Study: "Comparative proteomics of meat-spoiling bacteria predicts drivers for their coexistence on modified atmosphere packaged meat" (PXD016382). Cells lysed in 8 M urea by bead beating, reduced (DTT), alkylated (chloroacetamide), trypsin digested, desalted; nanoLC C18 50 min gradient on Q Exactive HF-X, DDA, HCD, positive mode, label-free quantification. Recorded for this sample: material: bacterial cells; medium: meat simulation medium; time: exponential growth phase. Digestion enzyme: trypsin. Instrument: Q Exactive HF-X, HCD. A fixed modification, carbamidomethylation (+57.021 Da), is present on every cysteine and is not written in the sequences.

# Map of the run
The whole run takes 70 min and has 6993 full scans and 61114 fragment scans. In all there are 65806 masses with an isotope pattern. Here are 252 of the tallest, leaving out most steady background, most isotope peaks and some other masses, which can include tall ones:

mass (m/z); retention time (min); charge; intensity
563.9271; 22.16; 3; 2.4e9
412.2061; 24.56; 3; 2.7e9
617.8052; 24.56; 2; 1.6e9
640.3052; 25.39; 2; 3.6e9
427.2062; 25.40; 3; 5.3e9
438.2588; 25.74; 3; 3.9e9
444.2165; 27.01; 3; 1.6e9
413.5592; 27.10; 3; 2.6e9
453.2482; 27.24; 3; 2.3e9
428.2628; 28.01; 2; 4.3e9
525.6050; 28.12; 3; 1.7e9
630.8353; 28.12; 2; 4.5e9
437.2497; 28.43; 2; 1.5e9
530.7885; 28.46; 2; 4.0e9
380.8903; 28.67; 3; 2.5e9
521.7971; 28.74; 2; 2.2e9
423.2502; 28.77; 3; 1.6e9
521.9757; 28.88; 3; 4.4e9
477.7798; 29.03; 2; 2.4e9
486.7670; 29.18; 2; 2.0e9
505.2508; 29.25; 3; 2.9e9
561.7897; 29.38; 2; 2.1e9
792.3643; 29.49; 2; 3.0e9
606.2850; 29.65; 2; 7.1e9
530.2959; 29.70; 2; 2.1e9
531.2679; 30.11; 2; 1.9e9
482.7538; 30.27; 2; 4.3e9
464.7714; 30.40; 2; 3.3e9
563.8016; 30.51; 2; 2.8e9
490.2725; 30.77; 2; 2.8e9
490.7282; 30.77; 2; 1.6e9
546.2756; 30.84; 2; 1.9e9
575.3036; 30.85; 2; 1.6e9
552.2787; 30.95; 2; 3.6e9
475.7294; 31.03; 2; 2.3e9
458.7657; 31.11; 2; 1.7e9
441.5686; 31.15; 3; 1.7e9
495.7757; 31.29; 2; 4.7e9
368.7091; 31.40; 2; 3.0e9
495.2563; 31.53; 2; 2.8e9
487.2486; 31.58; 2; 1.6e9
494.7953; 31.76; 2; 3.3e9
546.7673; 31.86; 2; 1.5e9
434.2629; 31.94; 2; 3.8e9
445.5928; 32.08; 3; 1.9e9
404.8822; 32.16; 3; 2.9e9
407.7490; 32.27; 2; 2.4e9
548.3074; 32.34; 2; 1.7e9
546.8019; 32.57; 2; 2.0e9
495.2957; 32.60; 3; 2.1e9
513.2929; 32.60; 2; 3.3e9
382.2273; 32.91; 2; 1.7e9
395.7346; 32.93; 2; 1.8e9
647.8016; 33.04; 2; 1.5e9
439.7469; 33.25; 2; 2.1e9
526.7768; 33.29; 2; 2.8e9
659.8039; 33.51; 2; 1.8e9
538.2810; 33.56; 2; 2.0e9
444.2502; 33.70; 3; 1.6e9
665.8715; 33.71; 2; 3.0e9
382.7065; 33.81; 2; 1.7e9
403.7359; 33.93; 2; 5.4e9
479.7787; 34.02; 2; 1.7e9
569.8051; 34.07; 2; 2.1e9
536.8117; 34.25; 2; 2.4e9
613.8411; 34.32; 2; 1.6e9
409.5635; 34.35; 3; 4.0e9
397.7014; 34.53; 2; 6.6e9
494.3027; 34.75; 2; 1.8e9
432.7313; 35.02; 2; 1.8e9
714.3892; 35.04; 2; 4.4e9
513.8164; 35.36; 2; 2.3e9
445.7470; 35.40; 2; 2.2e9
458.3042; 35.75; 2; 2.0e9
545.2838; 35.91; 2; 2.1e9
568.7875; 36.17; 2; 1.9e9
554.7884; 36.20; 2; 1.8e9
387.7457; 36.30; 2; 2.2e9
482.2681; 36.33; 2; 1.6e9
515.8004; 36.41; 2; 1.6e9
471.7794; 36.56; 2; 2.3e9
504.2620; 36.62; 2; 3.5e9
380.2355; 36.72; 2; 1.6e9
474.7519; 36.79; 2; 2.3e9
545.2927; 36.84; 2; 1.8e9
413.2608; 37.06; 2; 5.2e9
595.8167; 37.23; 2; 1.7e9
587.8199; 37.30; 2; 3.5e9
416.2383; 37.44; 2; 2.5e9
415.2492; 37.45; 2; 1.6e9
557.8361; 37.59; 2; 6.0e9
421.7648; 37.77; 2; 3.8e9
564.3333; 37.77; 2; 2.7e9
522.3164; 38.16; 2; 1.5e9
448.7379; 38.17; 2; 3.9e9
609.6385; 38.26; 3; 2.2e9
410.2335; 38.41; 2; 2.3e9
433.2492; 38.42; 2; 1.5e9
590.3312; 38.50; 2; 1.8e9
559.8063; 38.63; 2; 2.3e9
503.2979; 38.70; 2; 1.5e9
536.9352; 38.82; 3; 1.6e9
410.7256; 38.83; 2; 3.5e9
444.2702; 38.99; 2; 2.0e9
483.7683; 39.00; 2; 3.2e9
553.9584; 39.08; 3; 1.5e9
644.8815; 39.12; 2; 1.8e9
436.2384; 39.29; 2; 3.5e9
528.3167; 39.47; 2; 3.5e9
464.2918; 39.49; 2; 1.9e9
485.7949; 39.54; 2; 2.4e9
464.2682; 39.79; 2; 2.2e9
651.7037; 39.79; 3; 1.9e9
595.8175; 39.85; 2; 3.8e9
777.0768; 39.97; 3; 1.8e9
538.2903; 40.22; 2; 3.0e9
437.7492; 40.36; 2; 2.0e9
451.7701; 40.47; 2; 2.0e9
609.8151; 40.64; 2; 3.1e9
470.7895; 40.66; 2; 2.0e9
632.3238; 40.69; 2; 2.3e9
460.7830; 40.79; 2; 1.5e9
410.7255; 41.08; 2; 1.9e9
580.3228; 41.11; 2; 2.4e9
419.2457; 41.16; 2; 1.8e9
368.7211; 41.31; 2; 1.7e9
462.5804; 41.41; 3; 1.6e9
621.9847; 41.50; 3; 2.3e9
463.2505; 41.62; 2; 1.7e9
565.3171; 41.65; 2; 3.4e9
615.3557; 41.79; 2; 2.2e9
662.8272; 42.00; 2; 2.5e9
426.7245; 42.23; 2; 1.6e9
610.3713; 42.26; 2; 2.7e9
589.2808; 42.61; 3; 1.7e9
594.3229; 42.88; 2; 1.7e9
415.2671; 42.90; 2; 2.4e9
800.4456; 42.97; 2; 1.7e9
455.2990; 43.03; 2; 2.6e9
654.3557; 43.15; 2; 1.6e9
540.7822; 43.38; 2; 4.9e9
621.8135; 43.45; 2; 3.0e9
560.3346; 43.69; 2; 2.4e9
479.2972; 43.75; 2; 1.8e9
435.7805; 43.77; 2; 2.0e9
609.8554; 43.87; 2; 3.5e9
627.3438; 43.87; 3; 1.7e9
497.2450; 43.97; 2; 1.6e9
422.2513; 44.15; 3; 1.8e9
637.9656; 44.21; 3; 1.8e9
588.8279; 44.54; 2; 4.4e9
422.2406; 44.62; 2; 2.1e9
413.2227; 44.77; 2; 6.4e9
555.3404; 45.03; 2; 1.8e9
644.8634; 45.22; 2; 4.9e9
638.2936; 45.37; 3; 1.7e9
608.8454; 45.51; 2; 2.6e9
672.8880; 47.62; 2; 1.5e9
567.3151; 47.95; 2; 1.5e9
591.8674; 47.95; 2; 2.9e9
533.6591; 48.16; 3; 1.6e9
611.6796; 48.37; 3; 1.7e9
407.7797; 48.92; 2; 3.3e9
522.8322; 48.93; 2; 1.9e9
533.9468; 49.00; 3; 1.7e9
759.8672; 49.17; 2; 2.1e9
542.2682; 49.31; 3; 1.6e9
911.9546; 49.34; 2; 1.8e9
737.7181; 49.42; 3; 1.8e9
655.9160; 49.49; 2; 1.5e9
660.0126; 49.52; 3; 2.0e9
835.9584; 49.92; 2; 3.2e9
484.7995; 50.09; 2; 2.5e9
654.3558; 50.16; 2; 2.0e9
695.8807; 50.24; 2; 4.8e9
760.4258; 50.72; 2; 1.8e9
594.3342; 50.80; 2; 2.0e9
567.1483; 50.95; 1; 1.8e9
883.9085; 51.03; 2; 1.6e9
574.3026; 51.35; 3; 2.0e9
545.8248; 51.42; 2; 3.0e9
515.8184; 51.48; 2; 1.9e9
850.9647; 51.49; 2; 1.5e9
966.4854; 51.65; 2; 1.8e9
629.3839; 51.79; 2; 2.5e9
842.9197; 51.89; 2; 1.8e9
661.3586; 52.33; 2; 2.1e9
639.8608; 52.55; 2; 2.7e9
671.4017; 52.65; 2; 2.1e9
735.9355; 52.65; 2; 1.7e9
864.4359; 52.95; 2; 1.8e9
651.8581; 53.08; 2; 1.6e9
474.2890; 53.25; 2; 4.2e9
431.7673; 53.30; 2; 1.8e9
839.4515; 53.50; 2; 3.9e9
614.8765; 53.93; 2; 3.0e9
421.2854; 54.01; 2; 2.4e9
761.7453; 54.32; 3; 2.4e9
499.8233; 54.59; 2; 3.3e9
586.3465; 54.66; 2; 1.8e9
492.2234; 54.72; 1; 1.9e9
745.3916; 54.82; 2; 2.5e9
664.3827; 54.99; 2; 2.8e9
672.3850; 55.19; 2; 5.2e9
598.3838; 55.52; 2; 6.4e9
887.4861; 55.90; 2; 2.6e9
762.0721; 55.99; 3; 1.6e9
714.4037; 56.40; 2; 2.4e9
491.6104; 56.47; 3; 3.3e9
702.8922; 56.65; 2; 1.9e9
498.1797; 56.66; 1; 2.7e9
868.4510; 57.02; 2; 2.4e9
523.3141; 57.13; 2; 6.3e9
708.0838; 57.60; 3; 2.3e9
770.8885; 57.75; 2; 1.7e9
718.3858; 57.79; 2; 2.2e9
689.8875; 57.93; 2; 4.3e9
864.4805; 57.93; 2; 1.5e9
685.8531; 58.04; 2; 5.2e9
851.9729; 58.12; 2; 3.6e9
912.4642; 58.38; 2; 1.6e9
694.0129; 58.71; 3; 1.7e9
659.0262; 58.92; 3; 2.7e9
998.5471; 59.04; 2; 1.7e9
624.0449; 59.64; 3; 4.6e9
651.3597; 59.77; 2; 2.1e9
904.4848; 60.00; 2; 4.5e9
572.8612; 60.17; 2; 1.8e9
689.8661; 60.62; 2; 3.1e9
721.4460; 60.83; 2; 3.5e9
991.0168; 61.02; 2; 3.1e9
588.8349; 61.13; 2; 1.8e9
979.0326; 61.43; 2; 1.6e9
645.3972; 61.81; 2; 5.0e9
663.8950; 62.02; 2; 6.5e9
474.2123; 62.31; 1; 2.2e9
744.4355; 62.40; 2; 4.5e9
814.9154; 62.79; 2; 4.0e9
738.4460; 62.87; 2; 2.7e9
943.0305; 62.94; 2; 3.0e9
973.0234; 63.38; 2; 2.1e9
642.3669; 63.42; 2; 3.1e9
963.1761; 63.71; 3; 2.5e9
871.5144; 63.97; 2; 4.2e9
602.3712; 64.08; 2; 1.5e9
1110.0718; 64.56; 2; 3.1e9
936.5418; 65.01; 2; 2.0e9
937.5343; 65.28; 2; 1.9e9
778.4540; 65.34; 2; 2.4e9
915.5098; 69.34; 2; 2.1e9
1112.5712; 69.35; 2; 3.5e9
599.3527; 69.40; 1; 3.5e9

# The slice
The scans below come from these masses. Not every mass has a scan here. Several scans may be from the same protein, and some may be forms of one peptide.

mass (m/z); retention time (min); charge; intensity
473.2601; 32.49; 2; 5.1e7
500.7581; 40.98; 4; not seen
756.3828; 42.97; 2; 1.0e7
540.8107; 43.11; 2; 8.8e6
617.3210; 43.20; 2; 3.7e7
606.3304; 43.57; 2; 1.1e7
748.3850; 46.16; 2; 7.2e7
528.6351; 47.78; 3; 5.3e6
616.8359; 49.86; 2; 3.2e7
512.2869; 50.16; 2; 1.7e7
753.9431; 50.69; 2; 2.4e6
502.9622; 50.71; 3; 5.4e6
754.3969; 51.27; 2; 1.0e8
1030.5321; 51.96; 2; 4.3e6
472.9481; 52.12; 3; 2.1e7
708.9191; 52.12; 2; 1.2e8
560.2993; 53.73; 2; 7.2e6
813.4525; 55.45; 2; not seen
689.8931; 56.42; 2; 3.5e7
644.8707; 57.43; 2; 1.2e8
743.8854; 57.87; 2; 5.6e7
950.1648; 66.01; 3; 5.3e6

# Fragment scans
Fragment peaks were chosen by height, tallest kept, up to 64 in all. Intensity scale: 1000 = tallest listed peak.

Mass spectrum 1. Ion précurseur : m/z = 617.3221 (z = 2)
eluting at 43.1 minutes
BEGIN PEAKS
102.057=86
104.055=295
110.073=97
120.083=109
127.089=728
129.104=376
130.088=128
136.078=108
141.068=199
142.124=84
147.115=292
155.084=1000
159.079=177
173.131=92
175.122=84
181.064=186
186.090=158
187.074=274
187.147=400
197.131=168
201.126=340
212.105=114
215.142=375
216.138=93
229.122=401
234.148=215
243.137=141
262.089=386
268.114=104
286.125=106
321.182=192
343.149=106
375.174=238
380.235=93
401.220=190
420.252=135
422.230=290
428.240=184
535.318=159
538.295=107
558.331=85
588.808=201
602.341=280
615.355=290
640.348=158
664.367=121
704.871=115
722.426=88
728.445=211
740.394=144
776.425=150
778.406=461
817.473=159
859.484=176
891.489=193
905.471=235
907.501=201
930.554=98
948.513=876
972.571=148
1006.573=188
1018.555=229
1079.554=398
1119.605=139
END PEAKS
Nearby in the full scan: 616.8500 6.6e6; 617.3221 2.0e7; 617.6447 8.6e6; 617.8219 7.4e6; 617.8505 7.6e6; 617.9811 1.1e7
Top candidate: GPMGLNELTSSK
Estimated confidence: confident
Annotated peaks:
147.115: y1 +K
234.148: y2 +S
321.182: y3 +S
422.230: y4 +T
535.318: y5 +L
664.367: y6 +E
778.406: y7 +N
891.489: y8 +L
948.513: y9 +G
1079.554: y10 +M
588.808: y11^2+ +P
155.084: b2 +GP
286.125: b3 +M
343.149: b4 +G
129.104: y1-H2O
130.088: y1-NH3
216.138: y2-H2O
268.114: b3-H2O
127.089: a2
243.137: int EL
102.057: imm E
104.055: imm M
Looks chimeric with: ITLEQDISVSK (2+, m/z 616.85): b2 215.142, y4 420.252, y7 776.425, y8 905.471, y9 1018.555, y10 1119.605

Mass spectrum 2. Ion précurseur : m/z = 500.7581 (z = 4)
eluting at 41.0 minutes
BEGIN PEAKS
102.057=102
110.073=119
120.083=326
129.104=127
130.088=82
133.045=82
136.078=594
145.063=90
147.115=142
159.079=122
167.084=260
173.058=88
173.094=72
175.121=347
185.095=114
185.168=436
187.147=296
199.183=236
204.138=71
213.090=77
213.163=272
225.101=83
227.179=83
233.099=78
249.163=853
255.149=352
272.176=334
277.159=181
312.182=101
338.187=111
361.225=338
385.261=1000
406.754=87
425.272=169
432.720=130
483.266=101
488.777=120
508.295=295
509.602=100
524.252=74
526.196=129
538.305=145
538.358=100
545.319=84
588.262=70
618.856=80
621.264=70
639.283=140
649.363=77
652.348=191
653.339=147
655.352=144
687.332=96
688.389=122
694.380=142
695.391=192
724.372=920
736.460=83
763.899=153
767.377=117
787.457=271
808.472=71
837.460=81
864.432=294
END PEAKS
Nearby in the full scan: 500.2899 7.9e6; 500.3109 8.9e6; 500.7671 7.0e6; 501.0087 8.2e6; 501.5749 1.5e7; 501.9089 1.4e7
Top candidate: CSRPSVCNSAETLLIHR
Estimated confidence: probable
Annotated peaks:
175.121: y1 +R
312.182: y2 +H
588.262: b5
687.332: b6 +V
133.045: a1
110.073: imm H

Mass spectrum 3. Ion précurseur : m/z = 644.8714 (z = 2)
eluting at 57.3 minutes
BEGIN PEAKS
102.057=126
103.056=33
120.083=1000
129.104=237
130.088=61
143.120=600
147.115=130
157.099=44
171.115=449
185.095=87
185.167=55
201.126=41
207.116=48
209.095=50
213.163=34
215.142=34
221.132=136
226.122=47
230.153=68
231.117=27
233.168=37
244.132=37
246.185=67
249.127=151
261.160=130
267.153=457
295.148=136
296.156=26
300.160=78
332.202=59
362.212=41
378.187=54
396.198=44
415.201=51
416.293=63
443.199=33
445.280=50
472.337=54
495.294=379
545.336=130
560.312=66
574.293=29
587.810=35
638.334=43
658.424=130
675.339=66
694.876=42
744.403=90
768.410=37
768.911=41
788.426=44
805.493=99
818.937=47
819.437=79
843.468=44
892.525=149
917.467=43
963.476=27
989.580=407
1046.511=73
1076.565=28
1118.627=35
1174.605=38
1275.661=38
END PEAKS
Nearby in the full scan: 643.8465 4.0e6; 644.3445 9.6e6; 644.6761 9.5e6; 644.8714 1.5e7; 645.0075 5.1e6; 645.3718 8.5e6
Top candidate: GLEPSFIEAVVK
Estimated confidence: confident
Annotated peaks:
147.115: y1 +K
246.185: y2 +V
416.293: y4 +AV
545.336: y5 +E
658.424: y6 +I
805.493: y7 +F
892.525: y8 +S
989.580: y9 +P
495.294: y9^2+
1118.627: y10 +E
171.115: b2 +GL
300.160: b3 +E
744.403: b7
129.104: y1-H2O
130.088: y1-NH3
143.120: a2
157.099: int PS-CO
185.095: int PS
574.293: int PSFIE
102.057: imm E
120.083: imm F

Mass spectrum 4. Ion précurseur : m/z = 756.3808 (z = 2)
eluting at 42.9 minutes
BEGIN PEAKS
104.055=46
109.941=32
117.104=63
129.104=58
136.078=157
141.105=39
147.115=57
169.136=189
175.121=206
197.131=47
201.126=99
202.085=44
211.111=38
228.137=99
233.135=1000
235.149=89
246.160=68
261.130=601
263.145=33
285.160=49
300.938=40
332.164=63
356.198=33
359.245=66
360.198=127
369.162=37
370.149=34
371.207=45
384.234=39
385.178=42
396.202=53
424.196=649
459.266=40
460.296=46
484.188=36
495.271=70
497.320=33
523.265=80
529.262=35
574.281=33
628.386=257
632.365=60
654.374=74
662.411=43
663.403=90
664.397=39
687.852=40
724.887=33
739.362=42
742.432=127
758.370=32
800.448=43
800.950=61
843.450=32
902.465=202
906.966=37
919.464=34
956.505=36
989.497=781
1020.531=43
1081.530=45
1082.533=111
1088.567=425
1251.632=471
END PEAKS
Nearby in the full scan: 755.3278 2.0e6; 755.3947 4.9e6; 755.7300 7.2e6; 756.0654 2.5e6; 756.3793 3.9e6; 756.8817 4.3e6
Top candidate: M[Oxidation]IYVSCNPATLAR
Estimated confidence: confident
Annotated peaks:
175.121: y1 +R
246.160: y2 +A
359.245: y3 +L
460.296: y4 +T
628.386: y6 +PA
742.432: y7 +N
902.465: y8 +C
989.497: y9 +S
1088.567: y10 +V
1251.632: y11 +Y
261.130: b2 +M[Oxidation]I
424.196: b3 +Y
523.265: b4 +V
197.131: b2-CH4SO
360.198: b3-CH4SO
459.266: b4-CH4SO
233.135: a2
396.202: a3
495.271: a4
235.149: int YV-CO
263.145: int YV
104.055: imm M
136.078: imm Y

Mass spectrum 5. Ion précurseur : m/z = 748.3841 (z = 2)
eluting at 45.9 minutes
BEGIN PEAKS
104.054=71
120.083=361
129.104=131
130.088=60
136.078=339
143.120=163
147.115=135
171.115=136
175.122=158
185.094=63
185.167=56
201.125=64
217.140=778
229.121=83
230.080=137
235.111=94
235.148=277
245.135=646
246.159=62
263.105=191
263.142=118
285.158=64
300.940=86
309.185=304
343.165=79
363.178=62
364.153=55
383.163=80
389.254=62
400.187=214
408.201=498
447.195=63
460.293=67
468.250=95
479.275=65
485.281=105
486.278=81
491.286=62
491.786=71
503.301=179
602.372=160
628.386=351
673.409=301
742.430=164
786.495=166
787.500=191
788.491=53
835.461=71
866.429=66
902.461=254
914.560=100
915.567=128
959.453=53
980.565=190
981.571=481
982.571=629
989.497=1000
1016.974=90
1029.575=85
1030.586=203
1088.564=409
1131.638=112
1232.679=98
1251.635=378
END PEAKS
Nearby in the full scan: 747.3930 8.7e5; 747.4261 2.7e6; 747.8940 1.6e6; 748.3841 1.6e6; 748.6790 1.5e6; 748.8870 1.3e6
Against scan 4, the neutral mass is about 15.99 Da lighter. Recurring here: that scan's y2, y4, y6, y7, y8, y9, y10 and y11. Shifted by that mass: that scan's b2 to 245.135, b3 to 408.201.
Top candidate: MIYVSCNPATLAR
Estimated confidence: confident
Annotated peaks:
175.122: y1 +R
246.159: y2 +A
460.293: y4 +TL
628.386: y6 +PA
742.430: y7 +N
902.461: y8 +C
989.497: y9 +S
1088.564: y10 +V
1251.635: y11 +Y
245.135: b2 +MI
408.201: b3 +Y
217.140: a2
235.148: int YV-CO
263.142: int YV
104.054: imm M
136.078: imm Y

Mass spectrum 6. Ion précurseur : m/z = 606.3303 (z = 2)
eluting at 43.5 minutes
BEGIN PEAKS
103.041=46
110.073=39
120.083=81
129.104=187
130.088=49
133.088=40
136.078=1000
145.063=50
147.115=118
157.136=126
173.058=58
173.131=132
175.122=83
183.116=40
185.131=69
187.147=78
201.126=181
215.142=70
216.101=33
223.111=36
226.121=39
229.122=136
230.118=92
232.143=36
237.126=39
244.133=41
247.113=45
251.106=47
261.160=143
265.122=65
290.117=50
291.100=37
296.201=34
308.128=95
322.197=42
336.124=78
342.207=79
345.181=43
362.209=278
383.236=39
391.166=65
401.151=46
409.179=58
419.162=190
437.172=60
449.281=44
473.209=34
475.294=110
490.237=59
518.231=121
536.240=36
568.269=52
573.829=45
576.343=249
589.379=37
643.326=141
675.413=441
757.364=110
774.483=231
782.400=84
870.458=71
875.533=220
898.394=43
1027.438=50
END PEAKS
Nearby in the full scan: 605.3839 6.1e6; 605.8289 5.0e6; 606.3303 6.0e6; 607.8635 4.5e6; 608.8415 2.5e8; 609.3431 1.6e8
Top candidate: DLLLNPQENR
Estimated confidence: probable
Annotated peaks:
175.122: y1 +R
643.326: y5
757.364: y6 +N
870.458: y7 +L
229.122: b2 +DL
342.207: b3 +L
201.126: a2

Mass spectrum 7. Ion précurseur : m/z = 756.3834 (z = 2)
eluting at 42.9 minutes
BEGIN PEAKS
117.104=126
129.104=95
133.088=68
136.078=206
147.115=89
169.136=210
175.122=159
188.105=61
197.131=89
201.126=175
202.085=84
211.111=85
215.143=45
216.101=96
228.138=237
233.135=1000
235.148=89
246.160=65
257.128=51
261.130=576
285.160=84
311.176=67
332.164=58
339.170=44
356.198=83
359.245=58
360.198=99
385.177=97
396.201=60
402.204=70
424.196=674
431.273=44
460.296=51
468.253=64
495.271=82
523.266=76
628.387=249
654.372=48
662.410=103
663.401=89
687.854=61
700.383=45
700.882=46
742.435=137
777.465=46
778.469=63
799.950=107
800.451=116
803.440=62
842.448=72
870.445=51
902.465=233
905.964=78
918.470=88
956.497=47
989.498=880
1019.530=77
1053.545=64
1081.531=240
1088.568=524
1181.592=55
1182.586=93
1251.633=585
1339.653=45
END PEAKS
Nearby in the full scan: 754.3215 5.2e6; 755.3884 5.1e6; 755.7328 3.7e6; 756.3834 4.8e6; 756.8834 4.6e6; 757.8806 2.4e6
The same precursor as scan 4 and at about the same time. Shared peaks include that scan's y3, y4, y6, y7, y8, y9, y10 and y11.
Top candidate: M[Oxidation]IYVSCNPATLAR
Estimated confidence: confident
Annotated peaks:
175.122: y1 +R
246.160: y2 +A
359.245: y3 +L
460.296: y4 +T
628.387: y6 +PA
742.435: y7 +N
902.465: y8 +C
989.498: y9 +S
1088.568: y10 +V
1251.633: y11 +Y
261.130: b2 +M[Oxidation]I
424.196: b3 +Y
523.266: b4 +V
197.131: b2-CH4SO
360.198: b3-CH4SO
233.135: a2
396.201: a3
495.271: a4
215.143: int TL
136.078: imm Y

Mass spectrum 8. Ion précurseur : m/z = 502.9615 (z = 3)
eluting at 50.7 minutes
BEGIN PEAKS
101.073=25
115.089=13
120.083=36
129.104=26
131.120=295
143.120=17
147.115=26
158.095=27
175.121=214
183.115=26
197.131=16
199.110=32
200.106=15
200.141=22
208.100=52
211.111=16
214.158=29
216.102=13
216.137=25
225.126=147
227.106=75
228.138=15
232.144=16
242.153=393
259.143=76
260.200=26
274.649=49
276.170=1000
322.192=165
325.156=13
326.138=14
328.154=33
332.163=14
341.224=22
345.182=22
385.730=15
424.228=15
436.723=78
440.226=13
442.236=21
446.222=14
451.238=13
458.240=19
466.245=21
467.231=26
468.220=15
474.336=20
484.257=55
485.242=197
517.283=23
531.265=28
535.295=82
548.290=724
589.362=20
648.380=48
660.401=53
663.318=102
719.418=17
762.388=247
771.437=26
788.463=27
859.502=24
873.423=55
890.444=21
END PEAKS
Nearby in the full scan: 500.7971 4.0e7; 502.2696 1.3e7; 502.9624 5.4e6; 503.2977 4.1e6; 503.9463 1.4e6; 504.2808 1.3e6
Top candidate: KSATFLAQADTLLK
Estimated confidence: probable
Annotated peaks:
147.115: y1 +K
260.200: y2 +L
474.336: y4 +TL
589.362: y5 +D
660.401: y6 +A
788.463: y7 +Q
859.502: y8 +A
216.137: b2 +KS
535.295: b5 +ATF
648.380: b6 +L
719.418: b7 +A
129.104: y1-H2O
322.192: y6-NH3^2+
771.437: y7-NH3
385.730: y7-H2O^2+
199.110: b2-NH3
517.283: b5-H2O
259.143: b5-H2O^2+
101.073: imm Q
120.083: imm F

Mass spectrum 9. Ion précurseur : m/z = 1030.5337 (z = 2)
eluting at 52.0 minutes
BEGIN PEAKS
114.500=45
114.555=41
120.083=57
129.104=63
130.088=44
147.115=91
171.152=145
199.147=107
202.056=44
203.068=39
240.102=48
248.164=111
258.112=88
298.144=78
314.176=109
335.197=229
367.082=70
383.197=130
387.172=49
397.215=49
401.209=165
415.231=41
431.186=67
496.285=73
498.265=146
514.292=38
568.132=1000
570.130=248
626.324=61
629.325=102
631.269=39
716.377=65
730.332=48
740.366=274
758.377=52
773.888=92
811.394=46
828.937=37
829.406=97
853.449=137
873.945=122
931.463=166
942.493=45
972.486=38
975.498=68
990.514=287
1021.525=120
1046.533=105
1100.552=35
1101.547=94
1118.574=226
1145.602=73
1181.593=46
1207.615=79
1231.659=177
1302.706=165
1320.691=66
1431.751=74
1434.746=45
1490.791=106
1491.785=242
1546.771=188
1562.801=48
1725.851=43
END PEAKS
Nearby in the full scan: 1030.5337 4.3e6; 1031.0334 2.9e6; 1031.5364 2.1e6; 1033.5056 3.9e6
Top candidate: VVDSIDEAIQHINQYSTK
Estimated confidence: confident
Annotated peaks:
147.115: y1 +K
248.164: y2 +T
335.197: y3 +S
498.265: y4 +Y
626.324: y5 +Q
740.366: y6 +N
853.449: y7 +I
990.514: y8 +H
1118.574: y9 +Q
1231.659: y10 +I
1302.706: y11 +A
1431.751: y12 +E
716.377: y12^2+
1546.771: y13 +D
773.888: y13^2+
873.945: y15^2+ +SI
931.463: y16^2+ +D
199.147: b2 +VV
314.176: b3 +D
401.209: b4 +S
514.292: b5 +I
629.325: b6 +D
829.406: b8 +EA
942.493: b9 +I
1207.615: b11 +QH
1320.691: b12 +I
1434.746: b13 +N
1562.801: b14 +Q
129.104: y1-H2O
130.088: y1-NH3
1101.547: y9-NH3
383.197: b4-H2O
496.285: b5-H2O
811.394: b8-H2O
171.152: a2
1021.525: parent-H2O^2+
203.068: int DS
431.186: int DSID

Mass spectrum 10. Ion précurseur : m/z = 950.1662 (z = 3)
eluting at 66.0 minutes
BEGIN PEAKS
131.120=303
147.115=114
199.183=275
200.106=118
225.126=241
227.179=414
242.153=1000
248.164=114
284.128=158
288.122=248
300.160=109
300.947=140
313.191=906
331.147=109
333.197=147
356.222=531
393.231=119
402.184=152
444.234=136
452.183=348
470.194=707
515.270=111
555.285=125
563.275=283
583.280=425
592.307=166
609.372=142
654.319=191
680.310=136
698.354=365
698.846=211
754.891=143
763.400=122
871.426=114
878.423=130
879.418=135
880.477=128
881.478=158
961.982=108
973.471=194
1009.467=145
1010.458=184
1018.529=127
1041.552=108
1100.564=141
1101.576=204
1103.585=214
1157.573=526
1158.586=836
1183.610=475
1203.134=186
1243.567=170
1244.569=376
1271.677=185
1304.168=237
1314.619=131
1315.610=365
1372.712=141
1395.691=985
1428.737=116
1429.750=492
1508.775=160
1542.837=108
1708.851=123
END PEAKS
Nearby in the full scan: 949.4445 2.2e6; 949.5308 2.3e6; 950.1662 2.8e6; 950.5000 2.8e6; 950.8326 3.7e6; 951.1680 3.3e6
Top candidate: IQAMAQGLLDVAELPDPIGHVSEMWK
Estimated confidence: confident
Annotated peaks:
147.115: y1 +K
333.197: y2 +W
680.310: y5 +SEM
973.471: y8 +GHV
1183.610: y10 +PI
592.307: y10^2+
1395.691: y12 +PD
698.354: y12^2+
1508.775: y13 +L
754.891: y13^2+
1708.851: y15 +AE
961.982: y17^2+ +DV
1018.529: y18^2+ +L
1103.585: y20^2+ +GL
1203.134: y22^2+ +AQ
1304.168: y24^2+ +AM
242.153: b2 +IQ
313.191: b3 +A
444.234: b4 +M
515.270: b5 +A
1041.552: b10
225.126: b2-NH3
199.183: int LL-CO
200.106: int QA
227.179: int LL
300.160: int VAE
331.147: int QAM
402.184: int QAMA

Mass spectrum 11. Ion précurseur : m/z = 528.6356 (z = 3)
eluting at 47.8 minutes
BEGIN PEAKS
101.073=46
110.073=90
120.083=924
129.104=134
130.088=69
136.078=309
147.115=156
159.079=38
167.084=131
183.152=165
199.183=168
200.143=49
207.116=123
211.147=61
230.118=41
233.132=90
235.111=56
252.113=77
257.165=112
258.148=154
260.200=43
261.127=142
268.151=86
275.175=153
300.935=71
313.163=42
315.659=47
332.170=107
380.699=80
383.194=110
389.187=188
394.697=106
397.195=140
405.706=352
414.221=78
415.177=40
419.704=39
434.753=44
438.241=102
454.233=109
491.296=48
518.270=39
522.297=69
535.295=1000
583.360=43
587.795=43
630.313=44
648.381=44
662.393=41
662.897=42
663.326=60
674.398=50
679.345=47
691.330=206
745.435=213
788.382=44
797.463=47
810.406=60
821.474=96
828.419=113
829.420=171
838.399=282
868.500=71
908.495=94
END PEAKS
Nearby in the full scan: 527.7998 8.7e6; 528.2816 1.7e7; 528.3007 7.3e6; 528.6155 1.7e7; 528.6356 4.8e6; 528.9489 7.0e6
Top candidate: QMSAALIAHDATIIK picked at isotope +1
Estimated confidence: probable
Annotated peaks:
147.115: y1 +K
260.200: y2 +I
797.463: y7
868.500: y8 +A
434.753: y8^2+
491.296: y9^2+ +I
583.360: y11^2+ +AL
662.393: y13^2+ +SA
129.104: y1-H2O
130.088: y1-NH3
101.073: a1
522.297: parent-H2O^3+
110.073: imm H
662.897: y13^2+ 13C

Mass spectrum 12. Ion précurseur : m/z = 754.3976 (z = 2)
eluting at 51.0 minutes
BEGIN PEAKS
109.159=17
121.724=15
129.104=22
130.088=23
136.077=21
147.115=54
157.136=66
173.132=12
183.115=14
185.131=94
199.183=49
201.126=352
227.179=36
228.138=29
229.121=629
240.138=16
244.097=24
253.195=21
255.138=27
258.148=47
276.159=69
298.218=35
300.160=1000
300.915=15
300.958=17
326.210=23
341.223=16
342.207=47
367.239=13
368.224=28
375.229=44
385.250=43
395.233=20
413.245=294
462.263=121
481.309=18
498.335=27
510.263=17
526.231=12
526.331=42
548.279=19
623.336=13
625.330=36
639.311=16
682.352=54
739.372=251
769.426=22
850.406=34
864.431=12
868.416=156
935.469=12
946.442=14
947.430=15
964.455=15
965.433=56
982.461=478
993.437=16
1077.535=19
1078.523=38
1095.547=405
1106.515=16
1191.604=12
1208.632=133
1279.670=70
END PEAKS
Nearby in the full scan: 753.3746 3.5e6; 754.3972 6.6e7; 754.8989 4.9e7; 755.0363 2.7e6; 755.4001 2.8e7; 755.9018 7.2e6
Top candidate: DLALLNEGGYSVEK
Estimated confidence: confident
Annotated peaks:
147.115: y1 +K
276.159: y2 +E
375.229: y3 +V
462.263: y4 +S
625.330: y5 +Y
682.352: y6 +G
739.372: y7 +G
868.416: y8 +E
982.461: y9 +N
1095.547: y10 +L
548.279: y10^2+
1208.632: y11 +L
1279.670: y12 +A
229.121: b2 +DL
300.160: b3 +A
413.245: b4 +L
526.331: b5 +L
769.426: b7 +NE
129.104: y1-H2O
130.088: y1-NH3
258.148: y2-H2O
850.406: y8-H2O
964.455: y9-H2O
965.433: y9-NH3
1077.535: y10-H2O
1078.523: y10-NH3
1191.604: y11-NH3
395.233: b4-H2O
201.126: a2
385.250: a4
498.335: a5
157.136: int LA-CO
185.131: int LA
199.183: int LL-CO
227.179: int LL
228.138: int LN
244.097: int NE
298.218: int LAL
341.223: int LLN
136.077: imm Y

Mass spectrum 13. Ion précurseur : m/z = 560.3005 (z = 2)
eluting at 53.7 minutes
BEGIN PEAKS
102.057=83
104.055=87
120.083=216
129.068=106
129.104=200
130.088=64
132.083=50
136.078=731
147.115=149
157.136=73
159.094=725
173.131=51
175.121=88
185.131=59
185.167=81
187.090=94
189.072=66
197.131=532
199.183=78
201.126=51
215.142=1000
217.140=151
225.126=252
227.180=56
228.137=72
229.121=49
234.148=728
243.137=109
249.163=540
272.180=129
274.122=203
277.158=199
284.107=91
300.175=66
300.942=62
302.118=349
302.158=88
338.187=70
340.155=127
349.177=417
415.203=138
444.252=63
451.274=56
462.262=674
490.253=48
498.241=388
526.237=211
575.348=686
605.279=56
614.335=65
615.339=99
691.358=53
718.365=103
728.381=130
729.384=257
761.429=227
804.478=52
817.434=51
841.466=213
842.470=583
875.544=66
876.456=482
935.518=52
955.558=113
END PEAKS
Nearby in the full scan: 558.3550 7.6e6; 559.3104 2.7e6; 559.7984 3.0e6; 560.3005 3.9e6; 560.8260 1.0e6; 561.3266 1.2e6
Top candidate: EIDWILDSK picked at isotope +1
Estimated confidence: confident
Annotated peaks:
147.115: y1 +K
234.148: y2 +S
349.177: y3 +D
462.262: y4 +L
575.348: y5 +I
761.429: y6 +W
876.456: y7 +D
243.137: b2 +EI
129.104: y1-H2O
130.088: y1-NH3
444.252: y4-H2O
225.126: b2-H2O
340.155: b3-H2O
526.237: b4-H2O
102.057: a1
215.142: a2
199.183: int IL-CO
201.126: int ID-CO
227.180: int IL
229.121: int ID
272.180: int WI-CO
274.122: int DW-CO
300.175: int WI
302.118: int DW
415.203: int IDW
159.094: imm W

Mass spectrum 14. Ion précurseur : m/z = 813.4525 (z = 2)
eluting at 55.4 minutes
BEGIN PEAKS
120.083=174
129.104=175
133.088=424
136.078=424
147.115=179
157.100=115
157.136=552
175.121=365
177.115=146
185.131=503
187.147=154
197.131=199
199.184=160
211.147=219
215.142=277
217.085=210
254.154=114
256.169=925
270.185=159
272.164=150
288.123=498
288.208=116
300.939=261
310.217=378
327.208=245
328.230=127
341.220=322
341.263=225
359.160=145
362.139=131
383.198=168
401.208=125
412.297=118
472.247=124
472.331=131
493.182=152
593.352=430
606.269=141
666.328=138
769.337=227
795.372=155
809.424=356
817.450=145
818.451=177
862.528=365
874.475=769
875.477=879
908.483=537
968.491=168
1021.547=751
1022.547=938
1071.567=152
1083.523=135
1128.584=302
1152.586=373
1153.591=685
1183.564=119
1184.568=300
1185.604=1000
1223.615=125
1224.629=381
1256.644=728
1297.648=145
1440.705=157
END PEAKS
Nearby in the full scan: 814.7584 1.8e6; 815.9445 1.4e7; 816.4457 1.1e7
Top candidate: no peptide assigned

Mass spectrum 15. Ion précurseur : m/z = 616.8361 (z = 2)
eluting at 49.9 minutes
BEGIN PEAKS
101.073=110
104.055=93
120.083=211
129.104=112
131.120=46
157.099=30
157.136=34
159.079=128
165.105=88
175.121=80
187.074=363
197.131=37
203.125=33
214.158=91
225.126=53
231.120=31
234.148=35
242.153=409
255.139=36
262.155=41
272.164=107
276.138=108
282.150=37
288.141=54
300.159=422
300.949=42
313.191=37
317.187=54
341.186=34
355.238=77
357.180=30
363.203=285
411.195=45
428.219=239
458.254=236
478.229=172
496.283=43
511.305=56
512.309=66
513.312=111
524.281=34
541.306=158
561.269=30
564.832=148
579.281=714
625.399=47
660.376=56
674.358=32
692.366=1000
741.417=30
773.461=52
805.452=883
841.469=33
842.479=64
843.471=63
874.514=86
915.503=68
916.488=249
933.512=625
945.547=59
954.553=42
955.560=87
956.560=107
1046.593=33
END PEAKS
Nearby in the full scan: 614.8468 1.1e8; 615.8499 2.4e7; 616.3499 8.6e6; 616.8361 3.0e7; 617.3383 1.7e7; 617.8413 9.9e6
Top candidate: DAIQLITDTSR
Estimated confidence: confident
Annotated peaks:
175.121: y1 +R
262.155: y2 +S
363.203: y3 +T
478.229: y4 +D
579.281: y5 +T
692.366: y6 +I
805.452: y7 +L
933.512: y8 +Q
1046.593: y9 +I
187.074: b2 +DA
300.159: b3 +I
428.219: b4 +Q
541.306: b5 +L
561.269: y5-H2O
674.358: y6-H2O
915.503: y8-H2O
916.488: y8-NH3
458.254: y8-H2O^2+
282.150: b3-H2O
411.195: b4-NH3
524.281: b5-NH3
159.079: a2
272.164: a3
513.312: a5
214.158: int IQ-CO
242.153: int IQ
313.191: int AIQ
355.238: int IQL
101.073: imm Q

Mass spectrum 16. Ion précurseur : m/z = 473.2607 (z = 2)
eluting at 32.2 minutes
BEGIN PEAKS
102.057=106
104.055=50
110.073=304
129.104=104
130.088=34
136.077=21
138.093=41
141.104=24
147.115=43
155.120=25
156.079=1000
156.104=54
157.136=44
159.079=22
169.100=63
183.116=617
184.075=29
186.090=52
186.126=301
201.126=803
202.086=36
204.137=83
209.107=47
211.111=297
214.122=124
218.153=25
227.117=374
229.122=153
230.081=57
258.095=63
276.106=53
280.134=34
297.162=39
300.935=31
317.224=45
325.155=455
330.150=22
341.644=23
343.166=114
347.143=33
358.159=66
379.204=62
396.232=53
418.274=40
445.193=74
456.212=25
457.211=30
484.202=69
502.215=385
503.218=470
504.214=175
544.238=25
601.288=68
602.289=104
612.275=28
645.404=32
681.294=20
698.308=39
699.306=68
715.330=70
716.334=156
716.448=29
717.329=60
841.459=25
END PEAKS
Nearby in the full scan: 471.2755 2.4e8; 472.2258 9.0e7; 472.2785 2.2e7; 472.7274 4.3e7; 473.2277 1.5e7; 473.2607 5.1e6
Top candidate: NDANLTIGK
Estimated confidence: probable
Annotated peaks:
147.115: y1 +K
204.137: y2 +G
317.224: y3 +I
418.274: y4 +T
645.404: y6 +NL
716.448: y7 +A
230.081: b2 +ND
129.104: y1-H2O
130.088: y1-NH3
186.126: y2-H2O
201.126: y4-NH3^2+
612.275: b6-NH3
202.086: a2

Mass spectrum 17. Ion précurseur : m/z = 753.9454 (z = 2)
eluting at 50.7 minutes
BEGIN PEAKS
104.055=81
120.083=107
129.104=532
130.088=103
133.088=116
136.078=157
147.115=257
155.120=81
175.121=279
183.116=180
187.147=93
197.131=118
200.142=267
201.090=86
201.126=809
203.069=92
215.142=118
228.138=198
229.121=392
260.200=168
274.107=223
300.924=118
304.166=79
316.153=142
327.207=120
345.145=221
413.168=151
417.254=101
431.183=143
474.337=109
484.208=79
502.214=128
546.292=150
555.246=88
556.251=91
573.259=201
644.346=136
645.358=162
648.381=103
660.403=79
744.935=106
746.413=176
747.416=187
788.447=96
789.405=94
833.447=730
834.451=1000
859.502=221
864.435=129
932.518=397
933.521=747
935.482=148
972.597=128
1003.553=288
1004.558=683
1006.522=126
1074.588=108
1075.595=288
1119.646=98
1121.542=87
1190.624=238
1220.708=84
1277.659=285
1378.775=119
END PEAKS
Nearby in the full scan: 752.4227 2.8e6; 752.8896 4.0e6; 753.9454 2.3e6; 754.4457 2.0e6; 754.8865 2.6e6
The same neutral mass as scan 8, at another charge and at about the same time. Recurring here: scan 8's b6, y1, y2, y4, y6 and y8.
Top candidate: KSATFLAQADTLLK
Estimated confidence: probable
Annotated peaks:
147.115: y1 +K
260.200: y2 +L
474.337: y4 +TL
660.403: y6 +AD
859.502: y8 +AQ
972.597: y9 +L
1119.646: y10 +F
1220.708: y11 +T
1378.775: y13 +SA
648.381: b6
129.104: y1-H2O
130.088: y1-NH3
744.935: parent-H2O^2+
120.083: imm F

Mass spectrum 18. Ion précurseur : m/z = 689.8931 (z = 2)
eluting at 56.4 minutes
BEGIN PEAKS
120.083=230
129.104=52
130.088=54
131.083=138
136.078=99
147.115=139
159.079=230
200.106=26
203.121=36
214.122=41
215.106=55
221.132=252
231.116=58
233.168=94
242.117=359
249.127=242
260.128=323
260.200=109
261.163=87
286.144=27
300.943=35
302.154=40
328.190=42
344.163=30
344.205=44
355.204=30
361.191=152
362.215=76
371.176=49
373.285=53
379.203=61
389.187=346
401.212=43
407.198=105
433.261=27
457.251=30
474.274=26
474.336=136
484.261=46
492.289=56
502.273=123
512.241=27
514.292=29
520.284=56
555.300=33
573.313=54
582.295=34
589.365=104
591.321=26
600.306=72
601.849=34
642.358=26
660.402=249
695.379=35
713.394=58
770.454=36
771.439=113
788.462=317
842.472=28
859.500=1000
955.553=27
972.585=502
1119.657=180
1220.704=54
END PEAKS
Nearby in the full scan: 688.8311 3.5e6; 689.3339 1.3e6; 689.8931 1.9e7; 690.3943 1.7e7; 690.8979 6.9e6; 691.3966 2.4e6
Relative to scan 8, this peptide measures about 128.09 Da lighter. Shared peaks include that scan's y1, y2, y4, y5, y6, y7 and y8. Moved by the same mass: that scan's b5 to 407.198 (b4 here), b6 to 520.284 (b5 here), b7 to 591.321 (b6 here).
Top candidate: SATFLAQADTLLK
Estimated confidence: confident
Annotated peaks:
147.115: y1 +K
260.200: y2 +L
373.285: y3 +L
474.336: y4 +T
589.365: y5 +D
660.402: y6 +A
788.462: y7 +Q
859.500: y8 +A
972.585: y9 +L
1119.657: y10 +F
1220.704: y11 +T
159.079: b2 +SA
260.128: b3 +T
407.198: b4 +F
520.284: b5 +L
591.321: b6 +A
129.104: y1-H2O
130.088: y1-NH3
770.454: y7-H2O
771.439: y7-NH3
842.472: y8-NH3
955.553: y9-NH3
601.849: y11-H2O^2+
242.117: b3-H2O
389.187: b4-H2O
502.273: b5-H2O
573.313: b6-H2O
131.083: a2
379.203: a4
492.289: a5
200.106: int AQ
221.132: int TF-CO
231.116: int TF-H2O
233.168: int FL-CO
249.127: int TF
261.163: int FL
362.215: int TFL
120.083: imm F

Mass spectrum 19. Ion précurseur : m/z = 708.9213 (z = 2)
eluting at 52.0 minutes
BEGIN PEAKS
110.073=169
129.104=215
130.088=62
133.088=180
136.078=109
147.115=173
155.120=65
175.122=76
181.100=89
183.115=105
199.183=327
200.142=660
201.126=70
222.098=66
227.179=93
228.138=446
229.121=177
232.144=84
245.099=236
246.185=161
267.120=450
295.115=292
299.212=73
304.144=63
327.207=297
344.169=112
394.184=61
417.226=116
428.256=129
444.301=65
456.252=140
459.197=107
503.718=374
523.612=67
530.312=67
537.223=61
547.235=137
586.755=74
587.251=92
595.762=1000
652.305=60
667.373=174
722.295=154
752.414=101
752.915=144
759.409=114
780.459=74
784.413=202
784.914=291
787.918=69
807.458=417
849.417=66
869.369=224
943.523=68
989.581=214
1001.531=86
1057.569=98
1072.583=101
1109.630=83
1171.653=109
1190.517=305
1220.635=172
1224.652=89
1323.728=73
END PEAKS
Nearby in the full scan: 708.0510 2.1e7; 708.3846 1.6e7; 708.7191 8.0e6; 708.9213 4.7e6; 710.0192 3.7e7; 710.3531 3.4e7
Compared with scan 3, this peptide measures about 128.10 Da heavier. The peaks in common include that scan's y1, y2 and y9. Moved by the same mass: that scan's b2 to 299.212 (b3 here), b3 to 428.256 (b4 here).
Top candidate: KGLEPSFIEAVVK
Estimated confidence: probable
Annotated peaks:
147.115: y1 +K
246.185: y2 +V
989.581: y9
299.212: b3 +KGL
428.256: b4 +E
759.409: b7 +PSF
1072.583: b10 +IEA
1171.653: b11 +V
129.104: y1-H2O
130.088: y1-NH3
Looks chimeric with: NLVEVPM[Oxidation]VDSTIPHEVIGR (3+, m/z 707.71): y1 175.122, b2 228.138, y2 232.144, b3 327.207, y4 444.301, b4 456.252, y7 807.458

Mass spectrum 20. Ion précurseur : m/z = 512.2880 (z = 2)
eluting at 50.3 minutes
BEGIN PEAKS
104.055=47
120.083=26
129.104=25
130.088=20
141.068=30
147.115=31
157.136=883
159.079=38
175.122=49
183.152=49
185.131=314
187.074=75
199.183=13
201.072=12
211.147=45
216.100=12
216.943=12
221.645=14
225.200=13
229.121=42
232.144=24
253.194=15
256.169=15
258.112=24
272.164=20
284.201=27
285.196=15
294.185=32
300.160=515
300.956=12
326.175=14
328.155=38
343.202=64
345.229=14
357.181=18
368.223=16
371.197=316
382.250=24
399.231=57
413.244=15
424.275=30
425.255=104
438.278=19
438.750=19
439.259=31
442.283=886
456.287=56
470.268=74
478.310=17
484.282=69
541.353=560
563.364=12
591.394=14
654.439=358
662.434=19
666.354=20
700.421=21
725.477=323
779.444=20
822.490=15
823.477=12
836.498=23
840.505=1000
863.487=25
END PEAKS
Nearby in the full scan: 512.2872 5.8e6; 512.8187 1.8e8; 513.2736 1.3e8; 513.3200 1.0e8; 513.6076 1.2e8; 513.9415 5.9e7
Top candidate: ADSSALAIFK picked at isotope +1
Estimated confidence: likely
Annotated peaks:
147.115: y1 +K
294.185: y2 +F
478.310: y4 +AI
591.394: y5 +L
662.434: y6 +A
836.498: y8 +SS
187.074: b2 +AD
129.104: y1-H2O
130.088: y1-NH3
159.079: a2
120.083: imm F

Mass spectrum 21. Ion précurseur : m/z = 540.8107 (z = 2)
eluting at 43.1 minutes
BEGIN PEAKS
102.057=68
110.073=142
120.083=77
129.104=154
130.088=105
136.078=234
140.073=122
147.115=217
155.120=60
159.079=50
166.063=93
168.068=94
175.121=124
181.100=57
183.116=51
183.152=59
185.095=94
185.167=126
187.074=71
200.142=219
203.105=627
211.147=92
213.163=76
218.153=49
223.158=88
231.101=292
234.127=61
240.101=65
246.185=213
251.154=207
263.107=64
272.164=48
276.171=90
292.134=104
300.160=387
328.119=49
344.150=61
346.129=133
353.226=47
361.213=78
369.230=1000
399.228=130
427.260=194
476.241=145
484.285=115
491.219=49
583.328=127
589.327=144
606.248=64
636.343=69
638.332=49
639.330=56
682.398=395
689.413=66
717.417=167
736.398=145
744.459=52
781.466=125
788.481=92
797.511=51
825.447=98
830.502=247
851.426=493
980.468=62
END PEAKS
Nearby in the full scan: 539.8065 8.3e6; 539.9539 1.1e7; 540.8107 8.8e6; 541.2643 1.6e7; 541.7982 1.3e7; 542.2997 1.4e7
Top candidate: ADLVVVDPPR
Estimated confidence: probable
Annotated peaks:
175.121: y1 +R
369.230: y3 +PP
583.328: y5 +VD
682.398: y6 +V
781.466: y7 +V
187.074: b2 +AD
300.160: b3 +L
399.228: b4 +V
159.079: a2
272.164: a3
427.260: int DLVV

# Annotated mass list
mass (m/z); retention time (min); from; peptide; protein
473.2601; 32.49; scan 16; NDANLTIGK; proA
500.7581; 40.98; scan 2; CSRPSVCNSAETLLIHR; proA
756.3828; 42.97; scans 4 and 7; M[Oxidation]IYVSCNPATLAR; 23S rRNA (Uracil(1939)-C(5))-methyltransferase RlmD (A0A7Z8D1E0)
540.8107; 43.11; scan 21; ADLVVVDPPR; 23S rRNA (Uracil(1939)-C(5))-methyltransferase RlmD (A0A7Z8D1E0) (or a close relative)
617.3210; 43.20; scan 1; GPMGLNELTSSK; proA
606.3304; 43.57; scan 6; DLLLNPQENR; DNA mismatch repair protein MutT (A0A7Z8CWY3)
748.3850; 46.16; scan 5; MIYVSCNPATLAR; 23S rRNA (Uracil(1939)-C(5))-methyltransferase RlmD (A0A7Z8D1E0)
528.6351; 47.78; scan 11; QMSAALIAHDATIIK picked at isotope +1; proA
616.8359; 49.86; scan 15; DAIQLITDTSR; proA
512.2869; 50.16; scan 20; ADSSALAIFK picked at isotope +1 (uncertain); proA, if the peptide is right
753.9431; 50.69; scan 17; KSATFLAQADTLLK; proA
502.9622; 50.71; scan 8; KSATFLAQADTLLK; proA
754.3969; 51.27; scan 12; DLALLNEGGYSVEK; 23S rRNA (Uracil(1939)-C(5))-methyltransferase RlmD (A0A7Z8D1E0)
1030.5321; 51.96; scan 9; VVDSIDEAIQHINQYSTK; a variant or close relative of proA
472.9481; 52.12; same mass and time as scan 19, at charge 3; KGLEPSFIEAVVK; 23S rRNA (Uracil(1939)-C(5))-methyltransferase RlmD (A0A7Z8D1E0)
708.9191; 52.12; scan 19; KGLEPSFIEAVVK; 23S rRNA (Uracil(1939)-C(5))-methyltransferase RlmD (A0A7Z8D1E0)
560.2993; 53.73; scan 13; EIDWILDSK picked at isotope +1; DNA mismatch repair protein MutT (A0A7Z8CWY3)
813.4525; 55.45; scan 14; unknown; -
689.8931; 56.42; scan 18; SATFLAQADTLLK; proA
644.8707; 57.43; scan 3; GLEPSFIEAVVK; 23S rRNA (Uracil(1939)-C(5))-methyltransferase RlmD (A0A7Z8D1E0)
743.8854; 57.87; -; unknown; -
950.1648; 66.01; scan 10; IQAMAQGLLDVAELPDPIGHVSEMWK; a variant or close relative of proA

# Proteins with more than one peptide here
- Scans 1, 2, 8, 9, 10, 11, 15, 16, 17 and 18: 9 peptides of Gamma-glutamyl phosphate reductase (proA, A0A7Z8D065) or of its close relatives. Scan 20 may belong here too.
- Scans 3, 4, 5, 7, 12, 19 and 21: 5 peptides of 23S rRNA (Uracil(1939)-C(5))-methyltransferase RlmD (CKN69_01760, A0A7Z8D1E0). These scans cover residues 382-404 and 410-436 of its 458 residues. 1 of the peptides could also come from a close relative.
- Scans 6 and 13: 2 peptides of DNA mismatch repair protein MutT (CKN69_09520, A0A7Z8CWY3). These scans cover residues 107-115 and 129-138 of its 154 residues.